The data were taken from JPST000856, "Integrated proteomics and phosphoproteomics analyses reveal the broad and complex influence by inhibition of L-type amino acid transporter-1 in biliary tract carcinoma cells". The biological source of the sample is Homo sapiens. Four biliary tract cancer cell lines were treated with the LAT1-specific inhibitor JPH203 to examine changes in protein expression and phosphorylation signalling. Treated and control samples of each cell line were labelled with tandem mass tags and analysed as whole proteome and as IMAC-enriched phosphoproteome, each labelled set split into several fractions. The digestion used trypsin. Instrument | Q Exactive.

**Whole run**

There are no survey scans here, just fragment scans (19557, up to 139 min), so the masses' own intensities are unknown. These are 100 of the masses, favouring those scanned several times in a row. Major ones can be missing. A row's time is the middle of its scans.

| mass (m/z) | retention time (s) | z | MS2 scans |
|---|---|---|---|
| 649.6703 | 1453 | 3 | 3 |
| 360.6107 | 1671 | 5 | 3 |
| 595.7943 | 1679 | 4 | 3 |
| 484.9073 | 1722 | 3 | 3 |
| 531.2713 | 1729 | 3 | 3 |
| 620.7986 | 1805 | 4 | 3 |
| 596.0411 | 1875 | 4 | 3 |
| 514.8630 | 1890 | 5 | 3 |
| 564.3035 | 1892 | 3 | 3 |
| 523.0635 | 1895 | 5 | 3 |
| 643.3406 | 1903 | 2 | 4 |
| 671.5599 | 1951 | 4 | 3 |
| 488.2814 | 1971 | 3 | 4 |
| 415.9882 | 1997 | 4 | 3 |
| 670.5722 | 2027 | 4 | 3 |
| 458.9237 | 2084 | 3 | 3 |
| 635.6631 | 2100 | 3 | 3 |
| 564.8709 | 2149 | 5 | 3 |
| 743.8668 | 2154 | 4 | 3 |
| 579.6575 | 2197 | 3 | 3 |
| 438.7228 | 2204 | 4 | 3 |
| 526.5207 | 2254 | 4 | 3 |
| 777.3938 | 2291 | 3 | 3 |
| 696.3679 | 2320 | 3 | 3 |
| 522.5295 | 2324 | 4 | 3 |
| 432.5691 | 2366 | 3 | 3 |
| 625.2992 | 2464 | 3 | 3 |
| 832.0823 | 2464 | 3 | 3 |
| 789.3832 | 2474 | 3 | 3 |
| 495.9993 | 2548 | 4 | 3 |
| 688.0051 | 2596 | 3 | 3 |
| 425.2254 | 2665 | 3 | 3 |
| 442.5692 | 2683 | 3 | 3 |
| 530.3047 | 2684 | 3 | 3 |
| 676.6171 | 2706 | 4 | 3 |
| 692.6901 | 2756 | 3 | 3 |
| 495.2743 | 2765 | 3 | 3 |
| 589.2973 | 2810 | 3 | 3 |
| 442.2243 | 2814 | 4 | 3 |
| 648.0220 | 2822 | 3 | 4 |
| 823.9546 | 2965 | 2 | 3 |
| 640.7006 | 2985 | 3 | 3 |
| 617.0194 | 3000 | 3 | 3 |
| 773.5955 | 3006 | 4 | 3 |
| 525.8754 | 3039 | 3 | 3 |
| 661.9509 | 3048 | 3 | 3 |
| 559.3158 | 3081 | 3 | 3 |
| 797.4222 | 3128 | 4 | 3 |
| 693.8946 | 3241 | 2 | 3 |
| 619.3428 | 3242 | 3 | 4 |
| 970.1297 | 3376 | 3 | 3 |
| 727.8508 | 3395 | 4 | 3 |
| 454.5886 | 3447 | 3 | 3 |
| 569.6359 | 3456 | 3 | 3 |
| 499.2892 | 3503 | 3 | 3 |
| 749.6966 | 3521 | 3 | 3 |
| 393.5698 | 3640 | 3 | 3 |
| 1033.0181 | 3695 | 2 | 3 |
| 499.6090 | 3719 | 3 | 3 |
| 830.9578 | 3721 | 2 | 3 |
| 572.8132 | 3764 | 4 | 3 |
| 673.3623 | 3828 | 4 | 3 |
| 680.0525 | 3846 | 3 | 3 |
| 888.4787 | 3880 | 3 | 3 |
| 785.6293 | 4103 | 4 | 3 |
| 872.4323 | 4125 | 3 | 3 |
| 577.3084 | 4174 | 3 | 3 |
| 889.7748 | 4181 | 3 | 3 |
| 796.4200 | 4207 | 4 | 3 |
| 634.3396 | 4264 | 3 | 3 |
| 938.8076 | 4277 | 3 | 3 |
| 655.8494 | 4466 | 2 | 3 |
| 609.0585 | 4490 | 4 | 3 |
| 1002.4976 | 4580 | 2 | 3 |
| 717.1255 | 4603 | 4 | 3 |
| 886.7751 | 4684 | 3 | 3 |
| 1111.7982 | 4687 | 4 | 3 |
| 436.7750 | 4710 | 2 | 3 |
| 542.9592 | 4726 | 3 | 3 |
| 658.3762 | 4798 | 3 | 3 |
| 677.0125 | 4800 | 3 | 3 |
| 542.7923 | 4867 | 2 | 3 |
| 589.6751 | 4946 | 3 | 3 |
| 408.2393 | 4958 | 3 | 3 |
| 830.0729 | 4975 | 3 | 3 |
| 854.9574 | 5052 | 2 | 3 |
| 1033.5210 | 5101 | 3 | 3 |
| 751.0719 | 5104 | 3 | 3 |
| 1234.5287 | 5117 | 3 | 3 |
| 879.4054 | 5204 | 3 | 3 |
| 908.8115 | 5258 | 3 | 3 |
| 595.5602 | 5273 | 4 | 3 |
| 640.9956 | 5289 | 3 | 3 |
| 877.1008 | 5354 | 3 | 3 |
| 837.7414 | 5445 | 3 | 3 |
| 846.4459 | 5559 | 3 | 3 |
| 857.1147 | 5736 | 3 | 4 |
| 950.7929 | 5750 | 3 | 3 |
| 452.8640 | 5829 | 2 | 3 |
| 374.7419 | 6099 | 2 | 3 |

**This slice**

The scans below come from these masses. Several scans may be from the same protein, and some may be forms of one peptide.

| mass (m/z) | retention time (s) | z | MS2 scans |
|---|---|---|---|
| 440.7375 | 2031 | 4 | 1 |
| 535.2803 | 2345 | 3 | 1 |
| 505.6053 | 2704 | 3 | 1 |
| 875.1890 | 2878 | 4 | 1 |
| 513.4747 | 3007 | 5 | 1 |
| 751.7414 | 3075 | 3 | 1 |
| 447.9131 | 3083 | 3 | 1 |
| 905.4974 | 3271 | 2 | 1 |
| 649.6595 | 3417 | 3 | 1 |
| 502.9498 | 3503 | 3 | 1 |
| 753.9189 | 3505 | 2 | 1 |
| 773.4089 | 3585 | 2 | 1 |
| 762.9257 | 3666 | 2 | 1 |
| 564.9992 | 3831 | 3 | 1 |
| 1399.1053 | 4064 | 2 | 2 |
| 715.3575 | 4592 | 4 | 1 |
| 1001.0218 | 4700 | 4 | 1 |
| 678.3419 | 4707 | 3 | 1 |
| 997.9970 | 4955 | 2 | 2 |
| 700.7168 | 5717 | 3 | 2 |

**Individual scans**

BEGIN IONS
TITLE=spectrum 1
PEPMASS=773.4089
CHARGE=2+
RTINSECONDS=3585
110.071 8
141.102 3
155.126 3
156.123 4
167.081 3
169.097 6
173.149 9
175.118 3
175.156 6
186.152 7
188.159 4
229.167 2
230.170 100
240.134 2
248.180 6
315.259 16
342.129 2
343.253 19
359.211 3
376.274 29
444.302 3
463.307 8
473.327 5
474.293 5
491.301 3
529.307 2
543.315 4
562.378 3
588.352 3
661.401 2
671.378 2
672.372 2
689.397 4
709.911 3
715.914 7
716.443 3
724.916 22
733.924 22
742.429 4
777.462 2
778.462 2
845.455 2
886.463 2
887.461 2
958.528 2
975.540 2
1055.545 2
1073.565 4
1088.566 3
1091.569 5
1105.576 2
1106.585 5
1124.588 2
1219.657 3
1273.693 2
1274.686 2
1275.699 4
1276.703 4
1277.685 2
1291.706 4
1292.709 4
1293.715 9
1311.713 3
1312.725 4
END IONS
Candidate peptides:
1) (+229.16)-IMS(+79.97)QSQVSK(+229.16) (near certain)
Peaks accounted for: 230.170 (tag ion), 315.259 (a1), 343.253 (b1), 376.274 (y1), 463.307 (y2), 474.293 (b2), 543.315 (b3-H3PO4), 562.378 (y3), 671.378 (b4-H3PO4), 777.462 (y5), 778.462 (y5 isotope), 886.463 (b6-H3PO4), 887.461 (b6-H3PO4 isotope), 1105.576 (y8-H3PO4)

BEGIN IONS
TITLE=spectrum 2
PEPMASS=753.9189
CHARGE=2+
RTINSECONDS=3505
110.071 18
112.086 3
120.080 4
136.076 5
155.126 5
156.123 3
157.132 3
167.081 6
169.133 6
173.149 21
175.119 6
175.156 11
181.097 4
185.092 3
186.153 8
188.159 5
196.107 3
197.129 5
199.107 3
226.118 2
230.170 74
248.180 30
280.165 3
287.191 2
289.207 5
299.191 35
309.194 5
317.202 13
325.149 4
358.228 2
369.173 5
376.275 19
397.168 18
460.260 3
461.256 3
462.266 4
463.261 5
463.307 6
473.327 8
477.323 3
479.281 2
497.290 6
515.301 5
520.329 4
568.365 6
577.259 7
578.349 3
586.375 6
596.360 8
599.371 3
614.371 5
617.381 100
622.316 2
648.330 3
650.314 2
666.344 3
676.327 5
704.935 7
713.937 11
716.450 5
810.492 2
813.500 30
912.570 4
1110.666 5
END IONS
Candidate peptides:
1) (+229.16)-S(+79.97)PTVPVPGSK(+229.16) (near certain)
Peaks accounted for: 230.170 (tag ion), 369.173 (a1), 376.275 (y1), 397.168 (b1), 463.307 (y2), 497.290 (b3-H3PO4), 520.329 (y3), 577.259 (b3-H2O), 596.360 (b4-H3PO4), 599.371 (y4-H2O), 617.381 (y4), 676.327 (b4-H2O), 704.935 (parent-H3PO4++), 716.450 (y5), 813.500 (y6), 912.570 (y7), 1110.666 (y9)

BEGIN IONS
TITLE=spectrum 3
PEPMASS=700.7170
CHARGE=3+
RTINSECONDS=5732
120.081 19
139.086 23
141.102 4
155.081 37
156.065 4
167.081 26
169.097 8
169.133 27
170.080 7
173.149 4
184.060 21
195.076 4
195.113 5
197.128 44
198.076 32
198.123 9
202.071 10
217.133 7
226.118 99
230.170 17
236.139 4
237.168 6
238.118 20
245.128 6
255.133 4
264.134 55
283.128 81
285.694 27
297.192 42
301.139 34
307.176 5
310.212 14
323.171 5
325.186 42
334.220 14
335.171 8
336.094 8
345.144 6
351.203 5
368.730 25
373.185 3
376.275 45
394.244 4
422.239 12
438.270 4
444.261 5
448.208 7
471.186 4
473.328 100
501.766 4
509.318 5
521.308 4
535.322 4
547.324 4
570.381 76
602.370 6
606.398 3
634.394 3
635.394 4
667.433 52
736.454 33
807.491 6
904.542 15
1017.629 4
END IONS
Candidate peptides: unknown

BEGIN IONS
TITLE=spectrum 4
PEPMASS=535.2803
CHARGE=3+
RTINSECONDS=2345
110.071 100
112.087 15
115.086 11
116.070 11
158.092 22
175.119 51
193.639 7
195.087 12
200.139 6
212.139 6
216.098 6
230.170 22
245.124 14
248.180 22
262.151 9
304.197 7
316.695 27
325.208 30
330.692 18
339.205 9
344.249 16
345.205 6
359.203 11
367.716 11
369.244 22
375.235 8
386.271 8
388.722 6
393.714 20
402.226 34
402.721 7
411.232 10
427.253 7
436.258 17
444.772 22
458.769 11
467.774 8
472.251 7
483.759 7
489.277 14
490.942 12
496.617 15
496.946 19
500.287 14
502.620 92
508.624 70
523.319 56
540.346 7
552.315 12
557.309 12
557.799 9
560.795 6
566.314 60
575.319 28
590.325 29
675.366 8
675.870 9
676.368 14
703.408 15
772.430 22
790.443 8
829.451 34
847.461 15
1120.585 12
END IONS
Candidate peptides:
1) (+229.16)-RPGHGS(+79.97)LTNISR (near certain)
Peaks accounted for: 110.071 (immonium H), 112.087 (immonium R-NH3), 158.092 (y1-NH3), 175.119 (y1), 193.639 (b1++), 195.087 (int. GH), 216.098 (int. TN), 230.170 (tag ion), 245.124 (y2-NH3), 262.151 (y2), 330.692 (b4-NH3++), 339.205 (b4++), 359.203 (b5-NH3++), 367.716 (b5++), 375.235 (y3), 386.271 (b1), 402.226 (b6-H3PO4++), 458.769 (b7-H3PO4++), 472.251 (y4-NH3), 483.759 (y9-H3PO4++), 489.277 (y4), 502.620 (parent-H3PO4+++), 523.319 (b3-NH3), 540.346 (b3), 560.795 (y11-H3PO4++), 566.314 (b9-H3PO4++), 590.325 (y5), 703.408 (y6), 772.430 (y7-H3PO4), 829.451 (y8-H3PO4), 1120.585 (y11-H3PO4)

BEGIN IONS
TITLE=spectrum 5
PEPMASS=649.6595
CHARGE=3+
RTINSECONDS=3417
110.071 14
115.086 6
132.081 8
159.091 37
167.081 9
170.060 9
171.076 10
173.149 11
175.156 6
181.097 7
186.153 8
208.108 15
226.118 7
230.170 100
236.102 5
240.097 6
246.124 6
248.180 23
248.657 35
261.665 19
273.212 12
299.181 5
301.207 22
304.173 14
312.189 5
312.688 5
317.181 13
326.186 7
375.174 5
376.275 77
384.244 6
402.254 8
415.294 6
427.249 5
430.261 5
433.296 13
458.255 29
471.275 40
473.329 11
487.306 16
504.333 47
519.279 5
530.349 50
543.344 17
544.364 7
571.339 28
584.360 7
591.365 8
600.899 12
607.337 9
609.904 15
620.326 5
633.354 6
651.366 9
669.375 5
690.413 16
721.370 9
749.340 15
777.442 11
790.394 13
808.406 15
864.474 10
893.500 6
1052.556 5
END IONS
Candidate peptides:
1) (+229.16)-ATS(+79.97)PTQSTSSWQK(+229.16) (near certain)
Peaks accounted for: 159.091 (immonium W), 230.170 (tag ion), 273.212 (a1), 301.207 (b1), 376.275 (y1), 384.244 (b2-H2O), 402.254 (b2), 471.275 (b3-H3PO4), 487.306 (y2-NH3), 504.333 (y2), 669.375 (b5-H3PO4), 690.413 (y3), 749.340 (b5-H2O), 777.442 (y4), 864.474 (y5), 1052.556 (y7)

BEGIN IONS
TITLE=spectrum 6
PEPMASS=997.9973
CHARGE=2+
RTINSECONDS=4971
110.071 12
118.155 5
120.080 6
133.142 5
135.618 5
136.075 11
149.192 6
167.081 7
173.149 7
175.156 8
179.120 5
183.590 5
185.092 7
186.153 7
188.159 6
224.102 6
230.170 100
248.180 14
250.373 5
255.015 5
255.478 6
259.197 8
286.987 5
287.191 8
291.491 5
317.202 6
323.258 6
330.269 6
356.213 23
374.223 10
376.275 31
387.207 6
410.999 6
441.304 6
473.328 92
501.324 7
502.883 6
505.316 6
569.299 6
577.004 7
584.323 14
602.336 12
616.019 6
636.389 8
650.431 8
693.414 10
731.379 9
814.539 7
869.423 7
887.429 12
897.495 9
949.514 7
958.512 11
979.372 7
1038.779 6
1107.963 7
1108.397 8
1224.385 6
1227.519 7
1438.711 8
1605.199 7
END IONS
Candidate peptides:
1) (+229.16)-GSLDES(+79.97)SLGFGYPK(+229.16) (likely)
2) (+229.16)-GSLDESS(+79.97)LGFGYPK(+229.16) (long shot)
The doubt is over which residue is modified.
Peaks accounted for under the best match: 120.080 (immonium F), 136.075 (immonium Y), 230.170 (tag ion), 259.197 (a1), 287.191 (b1), 356.213 (b2-H2O), 374.223 (b2), 376.275 (y1), 473.328 (y2), 584.323 (b4-H2O), 602.336 (b4), 636.389 (y3), 693.414 (y4), 731.379 (b5), 887.429 (b7-H3PO4), 897.495 (y6)

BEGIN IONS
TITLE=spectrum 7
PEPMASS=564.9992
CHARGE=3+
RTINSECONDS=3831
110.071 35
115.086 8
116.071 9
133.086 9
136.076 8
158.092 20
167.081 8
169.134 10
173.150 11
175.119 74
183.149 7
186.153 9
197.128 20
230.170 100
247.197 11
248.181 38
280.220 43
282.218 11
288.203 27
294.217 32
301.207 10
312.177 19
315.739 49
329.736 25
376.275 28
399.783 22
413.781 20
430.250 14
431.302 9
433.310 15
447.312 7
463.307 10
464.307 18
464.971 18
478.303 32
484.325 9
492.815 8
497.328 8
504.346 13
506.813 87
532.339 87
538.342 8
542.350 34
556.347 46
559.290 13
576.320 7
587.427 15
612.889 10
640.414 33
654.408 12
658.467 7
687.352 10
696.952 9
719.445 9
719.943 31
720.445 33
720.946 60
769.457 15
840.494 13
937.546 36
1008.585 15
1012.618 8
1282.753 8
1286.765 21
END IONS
Candidate peptides:
1) (+229.16)-K(+229.16)APAEGVLT(+79.97)LR (near certain)
Peaks accounted for: 158.092 (y1-NH3), 175.119 (y1), 230.170 (tag ion), 288.203 (y2), 294.217 (b1++), 329.736 (b2++), 413.781 (b4++), 478.303 (b5++), 484.325 (y4-H3PO4), 506.813 (b6++), 532.339 (parent-H3PO4+++), 556.347 (b7++), 587.427 (b1), 612.889 (b8++), 640.414 (y6-H3PO4), 654.408 (b9-H3PO4++), 658.467 (b2), 769.457 (y7-H3PO4), 840.494 (y8-H3PO4), 937.546 (y9-H3PO4), 1008.585 (y10-H3PO4), 1012.618 (b6)

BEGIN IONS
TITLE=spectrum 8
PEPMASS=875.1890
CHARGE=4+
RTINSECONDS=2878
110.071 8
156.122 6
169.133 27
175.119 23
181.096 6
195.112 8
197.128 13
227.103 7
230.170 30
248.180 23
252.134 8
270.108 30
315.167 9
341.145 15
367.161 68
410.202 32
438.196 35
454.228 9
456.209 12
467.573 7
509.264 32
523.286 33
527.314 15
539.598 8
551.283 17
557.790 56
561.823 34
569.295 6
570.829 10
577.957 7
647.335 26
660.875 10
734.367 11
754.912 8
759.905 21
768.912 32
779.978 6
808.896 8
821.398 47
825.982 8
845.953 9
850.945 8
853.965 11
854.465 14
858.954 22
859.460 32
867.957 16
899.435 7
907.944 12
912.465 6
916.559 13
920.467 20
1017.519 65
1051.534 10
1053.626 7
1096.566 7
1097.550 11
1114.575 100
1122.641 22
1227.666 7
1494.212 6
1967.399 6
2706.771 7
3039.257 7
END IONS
Candidate peptides:
1) (+229.16)-NSQK(+229.16)HS(+79.97)PTSEPTPPGDALPPVSSPHTHR selected as M+1 (very likely)
Peaks accounted for: 110.071 (immonium H), 169.133 (int. PV-CO), 175.119 (y1), 195.112 (int. PP), 197.128 (int. PV), 227.103 (int. EP), 230.170 (tag ion), 252.134 (int. PPG), 270.108 (int. PGD), 315.167 (y5-H2O++), 341.145 (int. PGDA), 367.161 (int. PPGD), 438.196 (int. PPGDA), 454.228 (int. PGDAL), 509.264 (y9++), 527.314 (b5++), 551.283 (int. PPGDAL), 557.790 (y10++), 561.823 (b6-H3PO4++), 577.957 (b11+++), 647.335 (y5), 660.875 (b8-H3PO4++), 734.367 (y6), 768.912 (b10-H3PO4++), 808.896 (b10-H2O++), 821.398 (y7), 867.957 (b12-H3PO4++), 907.944 (b12-H2O++), 916.559 (b4), 920.467 (y8), 1017.519 (y9), 1053.626 (b5), 1096.566 (y10-H2O), 1097.550 (y10-NH3), 1114.575 (y10), 1122.641 (b6-H3PO4), 1227.666 (y11)

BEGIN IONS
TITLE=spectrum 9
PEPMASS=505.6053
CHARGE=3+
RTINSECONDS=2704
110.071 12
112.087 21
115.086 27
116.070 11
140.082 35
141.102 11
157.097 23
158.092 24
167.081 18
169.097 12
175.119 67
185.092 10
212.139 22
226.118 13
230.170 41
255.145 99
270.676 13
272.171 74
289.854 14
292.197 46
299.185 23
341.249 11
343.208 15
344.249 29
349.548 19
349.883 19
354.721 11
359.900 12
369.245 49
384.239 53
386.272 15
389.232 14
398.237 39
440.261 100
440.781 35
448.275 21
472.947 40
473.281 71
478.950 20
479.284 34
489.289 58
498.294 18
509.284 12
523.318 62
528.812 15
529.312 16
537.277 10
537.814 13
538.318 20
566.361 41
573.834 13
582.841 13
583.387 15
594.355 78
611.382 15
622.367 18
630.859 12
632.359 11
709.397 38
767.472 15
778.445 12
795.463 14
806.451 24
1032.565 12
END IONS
Candidate peptides:
1) (+229.16)-RPGAPSLS(+79.97)PAPR (near certain)
Peaks accounted for: 112.087 (immonium R-NH3), 141.102 (int. AP-CO), 157.097 (int. PS-CO), 158.092 (y1-NH3), 167.081 (int. PS-H2O), 169.097 (int. AP), 175.119 (y1), 185.092 (int. PS), 226.118 (int. PGA), 230.170 (tag ion), 255.145 (y2-NH3), 270.676 (b3++), 272.171 (y2), 343.208 (y3), 354.721 (b5++), 386.272 (b1), 389.232 (b6-H2O++), 398.237 (b6++), 440.261 (y4), 472.947 (parent-H3PO4+++), 489.289 (b8-H3PO4++), 509.284 (y5-H3PO4), 523.318 (b3-NH3), 537.814 (b9-H3PO4++), 583.387 (a4), 594.355 (b4-NH3), 611.382 (b4), 622.367 (y6-H3PO4), 709.397 (y7-H3PO4), 767.472 (a6), 778.445 (b6-NH3), 795.463 (b6), 806.451 (y8-H3PO4)

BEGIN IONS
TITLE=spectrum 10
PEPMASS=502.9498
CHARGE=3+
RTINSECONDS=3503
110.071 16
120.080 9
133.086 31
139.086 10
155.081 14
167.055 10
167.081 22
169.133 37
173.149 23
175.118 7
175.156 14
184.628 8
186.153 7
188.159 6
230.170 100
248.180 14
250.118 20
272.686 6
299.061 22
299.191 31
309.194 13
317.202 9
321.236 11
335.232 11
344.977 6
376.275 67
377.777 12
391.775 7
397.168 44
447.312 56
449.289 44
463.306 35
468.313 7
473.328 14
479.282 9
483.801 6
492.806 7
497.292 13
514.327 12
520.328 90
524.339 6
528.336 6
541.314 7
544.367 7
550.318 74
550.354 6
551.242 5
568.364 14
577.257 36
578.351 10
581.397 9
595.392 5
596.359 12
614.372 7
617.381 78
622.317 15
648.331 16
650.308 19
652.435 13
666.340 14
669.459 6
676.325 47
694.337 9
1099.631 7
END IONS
The same neutral mass as scan 2, in a different charge state and at about the same time. Recurring here: that scan's b1, y1, y2, y3 and y4.
Candidate peptides:
1) (+229.16)-S(+79.97)PTVPVPGSK(+229.16) (near certain)
Peaks accounted for: 230.170 (tag ion), 309.194 (y4++), 376.275 (y1), 397.168 (b1), 463.306 (y2), 497.292 (b3-H3PO4), 520.328 (y3), 577.257 (b3-H2O), 596.359 (b4-H3PO4), 617.381 (y4), 666.340 (a4), 676.325 (b4-H2O), 694.337 (b4)

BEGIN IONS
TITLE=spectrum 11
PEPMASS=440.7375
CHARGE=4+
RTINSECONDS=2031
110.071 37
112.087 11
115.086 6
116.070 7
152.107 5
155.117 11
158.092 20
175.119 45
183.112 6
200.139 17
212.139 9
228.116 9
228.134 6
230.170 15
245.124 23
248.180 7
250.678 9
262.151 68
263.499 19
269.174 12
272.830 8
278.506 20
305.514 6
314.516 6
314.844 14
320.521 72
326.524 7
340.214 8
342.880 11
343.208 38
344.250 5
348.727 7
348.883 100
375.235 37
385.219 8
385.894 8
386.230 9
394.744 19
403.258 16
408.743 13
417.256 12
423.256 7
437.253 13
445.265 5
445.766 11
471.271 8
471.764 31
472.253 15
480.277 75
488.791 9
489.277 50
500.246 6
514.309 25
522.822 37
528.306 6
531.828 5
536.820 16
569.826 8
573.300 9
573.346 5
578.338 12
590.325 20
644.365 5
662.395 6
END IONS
Compared with scan 4, the neutral mass is about 156.10 Da heavier. Shared peaks include that scan's y1, y2, y3, y4 and y5. Shifted by that mass, divided by the ion's charge: scan 4's b4++ to 417.256 (b5++ here), b5++ to 445.766 (b6++ here).
Candidate peptides:
1) (+229.16)-RRPGHGS(+79.97)LTNISR (near certain)
Peaks accounted for: 110.071 (immonium H), 112.087 (immonium R-NH3), 158.092 (y1-NH3), 175.119 (y1), 200.139 (int. NI-CO), 228.134 (int. NI), 230.170 (tag ion), 245.124 (y2-NH3), 262.151 (y2), 278.506 (b5+++), 340.214 (b4-NH3++), 348.727 (b4++), 375.235 (y3), 408.743 (b5-NH3++), 417.256 (b5++), 437.253 (b6-NH3++), 445.766 (b6++), 471.271 (y4-H2O), 472.253 (y4-NH3), 480.277 (b7-H3PO4++), 489.277 (y4), 536.820 (b8-H3PO4++), 573.300 (y5-NH3), 590.325 (y5), 644.365 (b10-H3PO4++)

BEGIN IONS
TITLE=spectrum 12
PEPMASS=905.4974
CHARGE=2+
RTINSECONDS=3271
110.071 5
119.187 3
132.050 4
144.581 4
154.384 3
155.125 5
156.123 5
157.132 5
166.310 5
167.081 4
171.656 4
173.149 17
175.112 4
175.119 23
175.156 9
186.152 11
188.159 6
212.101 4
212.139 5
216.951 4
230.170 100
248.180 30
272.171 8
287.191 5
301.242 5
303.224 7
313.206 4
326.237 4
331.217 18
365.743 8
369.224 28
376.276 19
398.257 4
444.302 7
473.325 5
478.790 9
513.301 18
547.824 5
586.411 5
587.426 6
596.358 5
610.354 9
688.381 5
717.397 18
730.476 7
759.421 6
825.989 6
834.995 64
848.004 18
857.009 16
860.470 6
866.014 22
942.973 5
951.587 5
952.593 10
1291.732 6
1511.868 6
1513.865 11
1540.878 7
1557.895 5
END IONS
Candidate peptides:
1) (+229.16)-TLTGDVK(+229.16)TS(+79.97)PPR (likely)
2) (+229.16)-TLTGDVK(+229.16)T(+79.97)SPPR (long shot)
The doubt is over which residue is modified.
Peaks accounted for under the best match: 175.119 (y1), 230.170 (tag ion), 272.171 (y2), 303.224 (a1), 331.217 (b1), 369.224 (y3), 444.302 (b2), 717.397 (b5)

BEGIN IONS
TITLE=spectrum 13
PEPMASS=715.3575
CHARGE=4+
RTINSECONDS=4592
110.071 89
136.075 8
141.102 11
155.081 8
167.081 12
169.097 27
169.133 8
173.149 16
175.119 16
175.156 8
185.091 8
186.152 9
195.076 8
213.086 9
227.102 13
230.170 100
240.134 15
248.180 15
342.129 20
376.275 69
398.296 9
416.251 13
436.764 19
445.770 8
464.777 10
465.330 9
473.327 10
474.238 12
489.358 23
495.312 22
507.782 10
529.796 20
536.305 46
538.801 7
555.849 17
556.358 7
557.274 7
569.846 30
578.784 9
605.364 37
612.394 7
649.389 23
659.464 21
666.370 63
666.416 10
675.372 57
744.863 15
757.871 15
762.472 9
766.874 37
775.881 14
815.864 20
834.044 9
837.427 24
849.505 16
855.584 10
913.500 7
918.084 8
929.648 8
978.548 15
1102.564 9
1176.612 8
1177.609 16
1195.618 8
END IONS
Candidate peptides:
1) (+229.16)-K(+229.16)TSDAN(+0.98)ET(+79.97)EDHLESLIC(+57.02)K(+229.16) (very likely)
Peaks accounted for: 110.071 (immonium H), 230.170 (tag ion), 376.275 (y1), 416.251 (y5-H2O++), 436.764 (b4-H2O++), 445.770 (b4++), 474.238 (int. SLIC(+57.02)), 529.796 (b6-H2O++), 536.305 (y2), 538.801 (b6++), 649.389 (y3), 762.472 (y4), 766.874 (b10-H3PO4++), 815.864 (b10++), 849.505 (y5), 978.548 (y6)

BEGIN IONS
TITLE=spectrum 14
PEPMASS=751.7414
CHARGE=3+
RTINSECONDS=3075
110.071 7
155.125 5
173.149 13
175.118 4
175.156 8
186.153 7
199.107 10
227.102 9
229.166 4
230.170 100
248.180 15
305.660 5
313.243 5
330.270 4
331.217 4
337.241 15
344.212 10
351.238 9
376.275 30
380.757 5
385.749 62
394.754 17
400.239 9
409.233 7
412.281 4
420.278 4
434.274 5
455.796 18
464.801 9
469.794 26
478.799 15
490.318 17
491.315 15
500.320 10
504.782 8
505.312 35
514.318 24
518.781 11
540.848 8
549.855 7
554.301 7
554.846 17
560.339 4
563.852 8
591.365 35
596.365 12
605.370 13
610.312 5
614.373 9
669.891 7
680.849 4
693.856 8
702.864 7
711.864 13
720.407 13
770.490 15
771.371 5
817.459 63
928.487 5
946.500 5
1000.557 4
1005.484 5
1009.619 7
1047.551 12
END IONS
Candidate peptides:
1) (+229.16)-NK(+229.16)S(+79.97)PAAVTEPETNK(+229.16) (near certain)
Peaks accounted for: 199.107 (int. EP-CO), 227.102 (int. EP), 230.170 (tag ion), 344.212 (b1), 351.238 (b2++), 376.275 (y1), 385.749 (b3-H3PO4++), 409.233 (y5++), 434.274 (b4-H3PO4++), 469.794 (b5-H3PO4++), 490.318 (y2), 505.312 (b6-H3PO4++), 518.781 (b5++), 554.301 (b6++), 554.846 (b7-H3PO4++), 591.365 (y3), 605.370 (b8-H3PO4++), 669.891 (b9-H3PO4++), 720.407 (y4), 770.490 (b3-H3PO4), 817.459 (y5), 928.487 (y6-H2O), 946.500 (y6), 1009.619 (b6-H3PO4), 1047.551 (y7)

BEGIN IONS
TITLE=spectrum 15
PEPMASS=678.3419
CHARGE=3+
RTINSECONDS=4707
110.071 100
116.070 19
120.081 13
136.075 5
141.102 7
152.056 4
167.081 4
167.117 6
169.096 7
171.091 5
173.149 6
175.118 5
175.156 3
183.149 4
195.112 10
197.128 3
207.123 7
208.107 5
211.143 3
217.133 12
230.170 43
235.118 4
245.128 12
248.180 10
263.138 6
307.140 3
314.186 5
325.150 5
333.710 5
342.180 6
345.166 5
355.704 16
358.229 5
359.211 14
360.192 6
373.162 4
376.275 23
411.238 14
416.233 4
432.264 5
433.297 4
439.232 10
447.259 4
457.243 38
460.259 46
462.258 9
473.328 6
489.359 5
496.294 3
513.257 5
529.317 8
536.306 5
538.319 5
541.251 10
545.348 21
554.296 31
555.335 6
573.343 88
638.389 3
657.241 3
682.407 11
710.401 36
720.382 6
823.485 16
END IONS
Candidate peptides:
1) (+229.16)-ETIHLPASS(+79.97)PHPPPFP (very likely)
2) (+229.16)-ETIHLPAS(+79.97)SPHPPPFP (long shot)
The doubt is over which residue is modified.
Peaks accounted for under the best match: 110.071 (immonium H), 116.070 (y1), 120.081 (immonium F), 141.102 (int. PA-CO), 167.117 (int. PP-CO), 169.096 (int. PA), 183.149 (int. LP-CO), 195.112 (int. PP), 207.123 (int. PH-CO), 211.143 (int. LP), 230.170 (tag ion), 235.118 (int. PH), 245.128 (y2-H2O), 263.138 (y2), 342.180 (y3-H2O), 355.704 (b4++), 359.211 (b1), 360.192 (y3), 432.264 (a2), 439.232 (y4-H2O), 457.243 (y4), 460.259 (b2), 496.294 (b7++), 545.348 (a3), 554.296 (y5), 555.335 (b3-H2O), 573.343 (b3), 657.241 (int. PASS(+79.97)PH), 682.407 (a4), 710.401 (b4), 823.485 (b5)

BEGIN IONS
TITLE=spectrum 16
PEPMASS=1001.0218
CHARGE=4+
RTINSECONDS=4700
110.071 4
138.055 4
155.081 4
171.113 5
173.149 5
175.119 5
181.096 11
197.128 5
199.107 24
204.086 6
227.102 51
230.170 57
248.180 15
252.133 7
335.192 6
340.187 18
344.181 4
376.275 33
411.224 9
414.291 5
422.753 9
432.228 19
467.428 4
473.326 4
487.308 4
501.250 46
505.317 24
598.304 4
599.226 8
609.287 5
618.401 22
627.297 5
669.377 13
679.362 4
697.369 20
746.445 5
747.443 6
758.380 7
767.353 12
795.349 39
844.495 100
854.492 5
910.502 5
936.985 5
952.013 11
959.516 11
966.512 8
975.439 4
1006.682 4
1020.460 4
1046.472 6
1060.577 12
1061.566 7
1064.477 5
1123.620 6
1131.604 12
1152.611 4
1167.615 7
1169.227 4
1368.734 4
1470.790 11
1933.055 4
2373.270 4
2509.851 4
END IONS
Candidate peptides:
1) (+229.16)-SDS(+79.97)PVPTAPTSGGPK(+229.16)PSTASAVPELATDPELEK(+229.16) (near certain)
Peaks accounted for: 155.081 (int. GP), 171.113 (int. AV), 181.096 (int. PT-H2O), 197.128 (int. PV), 199.107 (int. PT), 227.102 (int. PE), 230.170 (tag ion), 340.187 (int. PEL), 376.275 (y1), 411.224 (int. PELA), 422.753 (y5++), 432.228 (b2), 487.308 (y2-H2O), 501.250 (b3-H3PO4), 505.317 (y2), 598.304 (b4-H3PO4), 599.226 (b3), 618.401 (y3), 627.297 (int. PELATD), 697.369 (b5-H3PO4), 747.443 (y4), 767.353 (a5), 795.349 (b5), 844.495 (y5), 910.502 (b15-H3PO4++), 959.516 (y6), 966.512 (b8-H3PO4), 975.439 (b7-H2O), 1046.472 (b8-H2O), 1060.577 (y7), 1064.477 (b8), 1131.604 (y8), 1167.615 (b21-H3PO4++), 1470.790 (y11)

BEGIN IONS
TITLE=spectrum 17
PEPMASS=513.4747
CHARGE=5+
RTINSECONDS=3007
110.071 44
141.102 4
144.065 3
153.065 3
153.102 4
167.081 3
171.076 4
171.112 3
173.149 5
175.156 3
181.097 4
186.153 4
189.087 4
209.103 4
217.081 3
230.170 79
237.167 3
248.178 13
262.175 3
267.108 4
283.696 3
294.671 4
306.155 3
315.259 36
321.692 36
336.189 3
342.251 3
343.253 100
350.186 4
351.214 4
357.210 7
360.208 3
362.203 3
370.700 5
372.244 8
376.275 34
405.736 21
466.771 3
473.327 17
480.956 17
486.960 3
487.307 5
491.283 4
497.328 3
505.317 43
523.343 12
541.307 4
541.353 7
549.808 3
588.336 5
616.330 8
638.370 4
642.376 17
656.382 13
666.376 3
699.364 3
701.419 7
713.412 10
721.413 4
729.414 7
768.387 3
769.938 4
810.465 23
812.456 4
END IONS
Candidate peptides:
1) (+229.16)-IPTDTST(+79.97)PPRQHLPAHEK(+229.16) (toss-up)
2) (+229.16)-IPTDTS(+79.97)TPPRQHLPAHEK(+229.16) (long shot)
3) (+229.16)-IPTDT(+79.97)STPPRQHLPAHEK(+229.16) (long shot)
The doubt is over which residue is modified.
Peaks accounted for under the best match: 110.071 (immonium H), 171.076 (int. TS-H2O), 189.087 (int. TS), 209.103 (int. AH), 217.081 (int. TD), 230.170 (tag ion), 267.108 (int. HE), 306.155 (int. PAH), 315.259 (a1), 321.692 (y3++), 343.253 (b1), 351.214 (int. PPR), 357.210 (y4++), 376.275 (y1), 405.736 (y5++), 487.307 (y2-H2O), 505.317 (y2), 523.343 (b3-H2O), 541.353 (b3), 616.330 (int. PPRQH), 638.370 (b4-H2O), 642.376 (y3), 656.382 (b4), 713.412 (y4), 721.413 (y10++), 729.414 (int. PPRQHL), 769.938 (y11++), 810.465 (y5)

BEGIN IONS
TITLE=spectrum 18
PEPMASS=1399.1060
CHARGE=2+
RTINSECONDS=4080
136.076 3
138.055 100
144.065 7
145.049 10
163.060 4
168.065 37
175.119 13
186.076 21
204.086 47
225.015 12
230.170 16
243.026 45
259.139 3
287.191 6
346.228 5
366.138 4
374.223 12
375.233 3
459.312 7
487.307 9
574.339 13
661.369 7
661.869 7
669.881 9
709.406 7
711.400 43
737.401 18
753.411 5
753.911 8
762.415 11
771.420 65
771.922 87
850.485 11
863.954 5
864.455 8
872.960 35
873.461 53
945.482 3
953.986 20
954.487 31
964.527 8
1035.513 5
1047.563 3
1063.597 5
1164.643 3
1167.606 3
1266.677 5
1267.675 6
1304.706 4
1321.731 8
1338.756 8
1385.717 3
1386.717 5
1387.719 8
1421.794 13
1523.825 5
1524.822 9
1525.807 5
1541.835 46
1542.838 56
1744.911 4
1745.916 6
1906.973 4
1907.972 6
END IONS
Candidate peptides: no reliable match

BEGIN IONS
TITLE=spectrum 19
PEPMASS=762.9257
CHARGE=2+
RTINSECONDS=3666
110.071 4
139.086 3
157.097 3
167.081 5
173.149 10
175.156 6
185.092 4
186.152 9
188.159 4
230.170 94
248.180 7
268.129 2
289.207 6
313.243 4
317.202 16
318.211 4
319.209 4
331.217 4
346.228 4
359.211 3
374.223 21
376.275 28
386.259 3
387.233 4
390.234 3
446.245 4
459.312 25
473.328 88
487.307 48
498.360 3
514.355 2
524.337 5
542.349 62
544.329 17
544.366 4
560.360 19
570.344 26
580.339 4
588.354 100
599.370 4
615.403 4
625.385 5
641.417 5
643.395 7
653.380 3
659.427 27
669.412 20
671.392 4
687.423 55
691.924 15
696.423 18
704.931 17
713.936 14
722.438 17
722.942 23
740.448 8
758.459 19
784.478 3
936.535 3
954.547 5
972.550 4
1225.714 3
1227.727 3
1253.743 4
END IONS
Candidate peptides:
1) (+229.16)-SGLTVPT(+79.97)SPK(+229.16) (likely)
2) (+229.16)-SGLTVPTS(+79.97)PK(+229.16) (long shot)
The doubt is over which residue is modified.
Peaks accounted for under the best match: 157.097 (int. SP-CO), 167.081 (int. SP-H2O), 185.092 (int. SP), 230.170 (tag ion), 289.207 (a1), 317.202 (b1), 346.228 (a2), 374.223 (b2), 376.275 (y1), 459.312 (a3), 473.328 (y2), 487.307 (b3), 542.349 (y3-H2O), 560.360 (y3), 570.344 (b4-H2O), 588.354 (b4), 643.395 (y4-H3PO4), 659.427 (a5), 669.412 (b5-H2O), 687.423 (b5), 713.936 (parent-H3PO4++), 740.448 (y5-H3PO4), 784.478 (b6), 954.547 (b8-H3PO4)

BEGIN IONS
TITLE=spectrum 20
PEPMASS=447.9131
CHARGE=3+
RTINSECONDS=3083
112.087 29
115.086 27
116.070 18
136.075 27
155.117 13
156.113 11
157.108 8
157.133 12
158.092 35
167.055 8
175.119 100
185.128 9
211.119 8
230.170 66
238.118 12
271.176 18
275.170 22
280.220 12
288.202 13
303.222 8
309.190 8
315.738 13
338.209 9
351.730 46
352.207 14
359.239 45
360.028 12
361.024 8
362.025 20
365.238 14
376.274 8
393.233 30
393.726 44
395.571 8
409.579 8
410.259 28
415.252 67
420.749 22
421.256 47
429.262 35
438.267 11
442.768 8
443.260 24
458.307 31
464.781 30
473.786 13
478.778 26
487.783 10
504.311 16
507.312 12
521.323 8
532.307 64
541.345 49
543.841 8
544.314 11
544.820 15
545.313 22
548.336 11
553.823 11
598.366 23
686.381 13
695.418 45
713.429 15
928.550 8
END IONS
Candidate peptides:
1) (+229.16)-YRPGT(+79.97)VALR (near certain)
Peaks accounted for: 112.087 (immonium R-NH3), 136.075 (immonium Y), 157.108 (y1-H2O), 157.133 (int. AL-CO), 158.092 (y1-NH3), 175.119 (y1), 185.128 (int. AL), 230.170 (tag ion), 271.176 (y2-NH3), 275.170 (b2++), 288.202 (y2), 352.207 (b4++), 359.239 (y3), 365.238 (a1), 393.233 (b1), 393.726 (b5-H3PO4++), 415.252 (parent-H3PO4+++), 443.260 (b6-H3PO4++), 458.307 (y4), 478.778 (b7-H3PO4++), 532.307 (b2-NH3), 541.345 (y5-H3PO4), 598.366 (y6-H3PO4), 686.381 (b4-NH3), 695.418 (y7-H3PO4)

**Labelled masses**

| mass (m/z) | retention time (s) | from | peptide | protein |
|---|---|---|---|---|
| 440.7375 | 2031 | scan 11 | (+229.16)-RRPGHGS(+79.97)LTNISR | SRGAP1 |
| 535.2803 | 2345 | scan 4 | (+229.16)-RPGHGS(+79.97)LTNISR | SRGAP1 |
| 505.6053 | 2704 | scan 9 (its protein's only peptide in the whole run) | (+229.16)-RPGAPSLS(+79.97)PAPR | DCAF10 (rests on one peptide) |
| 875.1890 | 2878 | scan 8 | (+229.16)-NSQK(+229.16)HS(+79.97)PTSEPTPPGDALPPVSSPHTHR selected as M+1 | EPS8L2 |
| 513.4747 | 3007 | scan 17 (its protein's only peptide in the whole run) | (+229.16)-IPTDTST(+79.97)PPRQHLPAHEK(+229.16) (site uncertain) | CLOCK (rests on one peptide) |
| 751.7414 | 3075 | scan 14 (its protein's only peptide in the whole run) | (+229.16)-NK(+229.16)S(+79.97)PAAVTEPETNK(+229.16) | KATNA1 (rests on one peptide) |
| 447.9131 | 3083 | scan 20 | (+229.16)-YRPGT(+79.97)VALR | H3-3A (or a close relative) |
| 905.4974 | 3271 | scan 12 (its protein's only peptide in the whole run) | (+229.16)-TLTGDVK(+229.16)TS(+79.97)PPR (site uncertain) | AKTIP (rests on one peptide) |
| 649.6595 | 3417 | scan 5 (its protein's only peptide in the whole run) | (+229.16)-ATS(+79.97)PTQSTSSWQK(+229.16) | MUC5AC (rests on one peptide) |
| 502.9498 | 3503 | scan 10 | (+229.16)-S(+79.97)PTVPVPGSK(+229.16) | CAMSAP1 |
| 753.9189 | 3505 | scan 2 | (+229.16)-S(+79.97)PTVPVPGSK(+229.16) | CAMSAP1 |
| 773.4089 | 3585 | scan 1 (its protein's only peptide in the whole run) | (+229.16)-IMS(+79.97)QSQVSK(+229.16) | MRE11 (rests on one peptide) |
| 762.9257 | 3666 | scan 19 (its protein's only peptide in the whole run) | (+229.16)-SGLTVPT(+79.97)SPK(+229.16) (site uncertain) | PDCD4 (rests on one peptide) |
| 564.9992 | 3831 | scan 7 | (+229.16)-K(+229.16)APAEGVLT(+79.97)LR | EPS8L2 |
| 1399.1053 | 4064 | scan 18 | unknown | - |
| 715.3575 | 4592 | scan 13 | (+229.16)-K(+229.16)TSDAN(+0.98)ET(+79.97)EDHLESLIC(+57.02)K(+229.16) | NCBP1 |
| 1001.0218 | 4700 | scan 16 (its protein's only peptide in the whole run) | (+229.16)-SDS(+79.97)PVPTAPTSGGPK(+229.16)PSTASAVPELATDPELEK(+229.16) | METTL3 (rests on one peptide) |
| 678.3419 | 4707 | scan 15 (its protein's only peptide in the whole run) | (+229.16)-ETIHLPASS(+79.97)PHPPPFP (site uncertain) | GDA (rests on one peptide) |
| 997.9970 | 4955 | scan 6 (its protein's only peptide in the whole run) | (+229.16)-GSLDES(+79.97)SLGFGYPK(+229.16) (site uncertain) | TRAF4 (rests on one peptide) |
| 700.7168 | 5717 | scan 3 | unknown | - |

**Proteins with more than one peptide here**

- Scans 4 and 11: 2 peptides of SLIT-ROBO Rho GTPase-activating protein 1 (SRGAP1, Q7Z6B7). These scans cover residues 911-923 of its 1085 residues.
- Scans 7 and 8: 2 peptides of Epidermal growth factor receptor kinase substrate 8-like protein 2 (EPS8L2, Q9H6S3). These scans cover residues 295-305 and 458-485 of its 715 residues.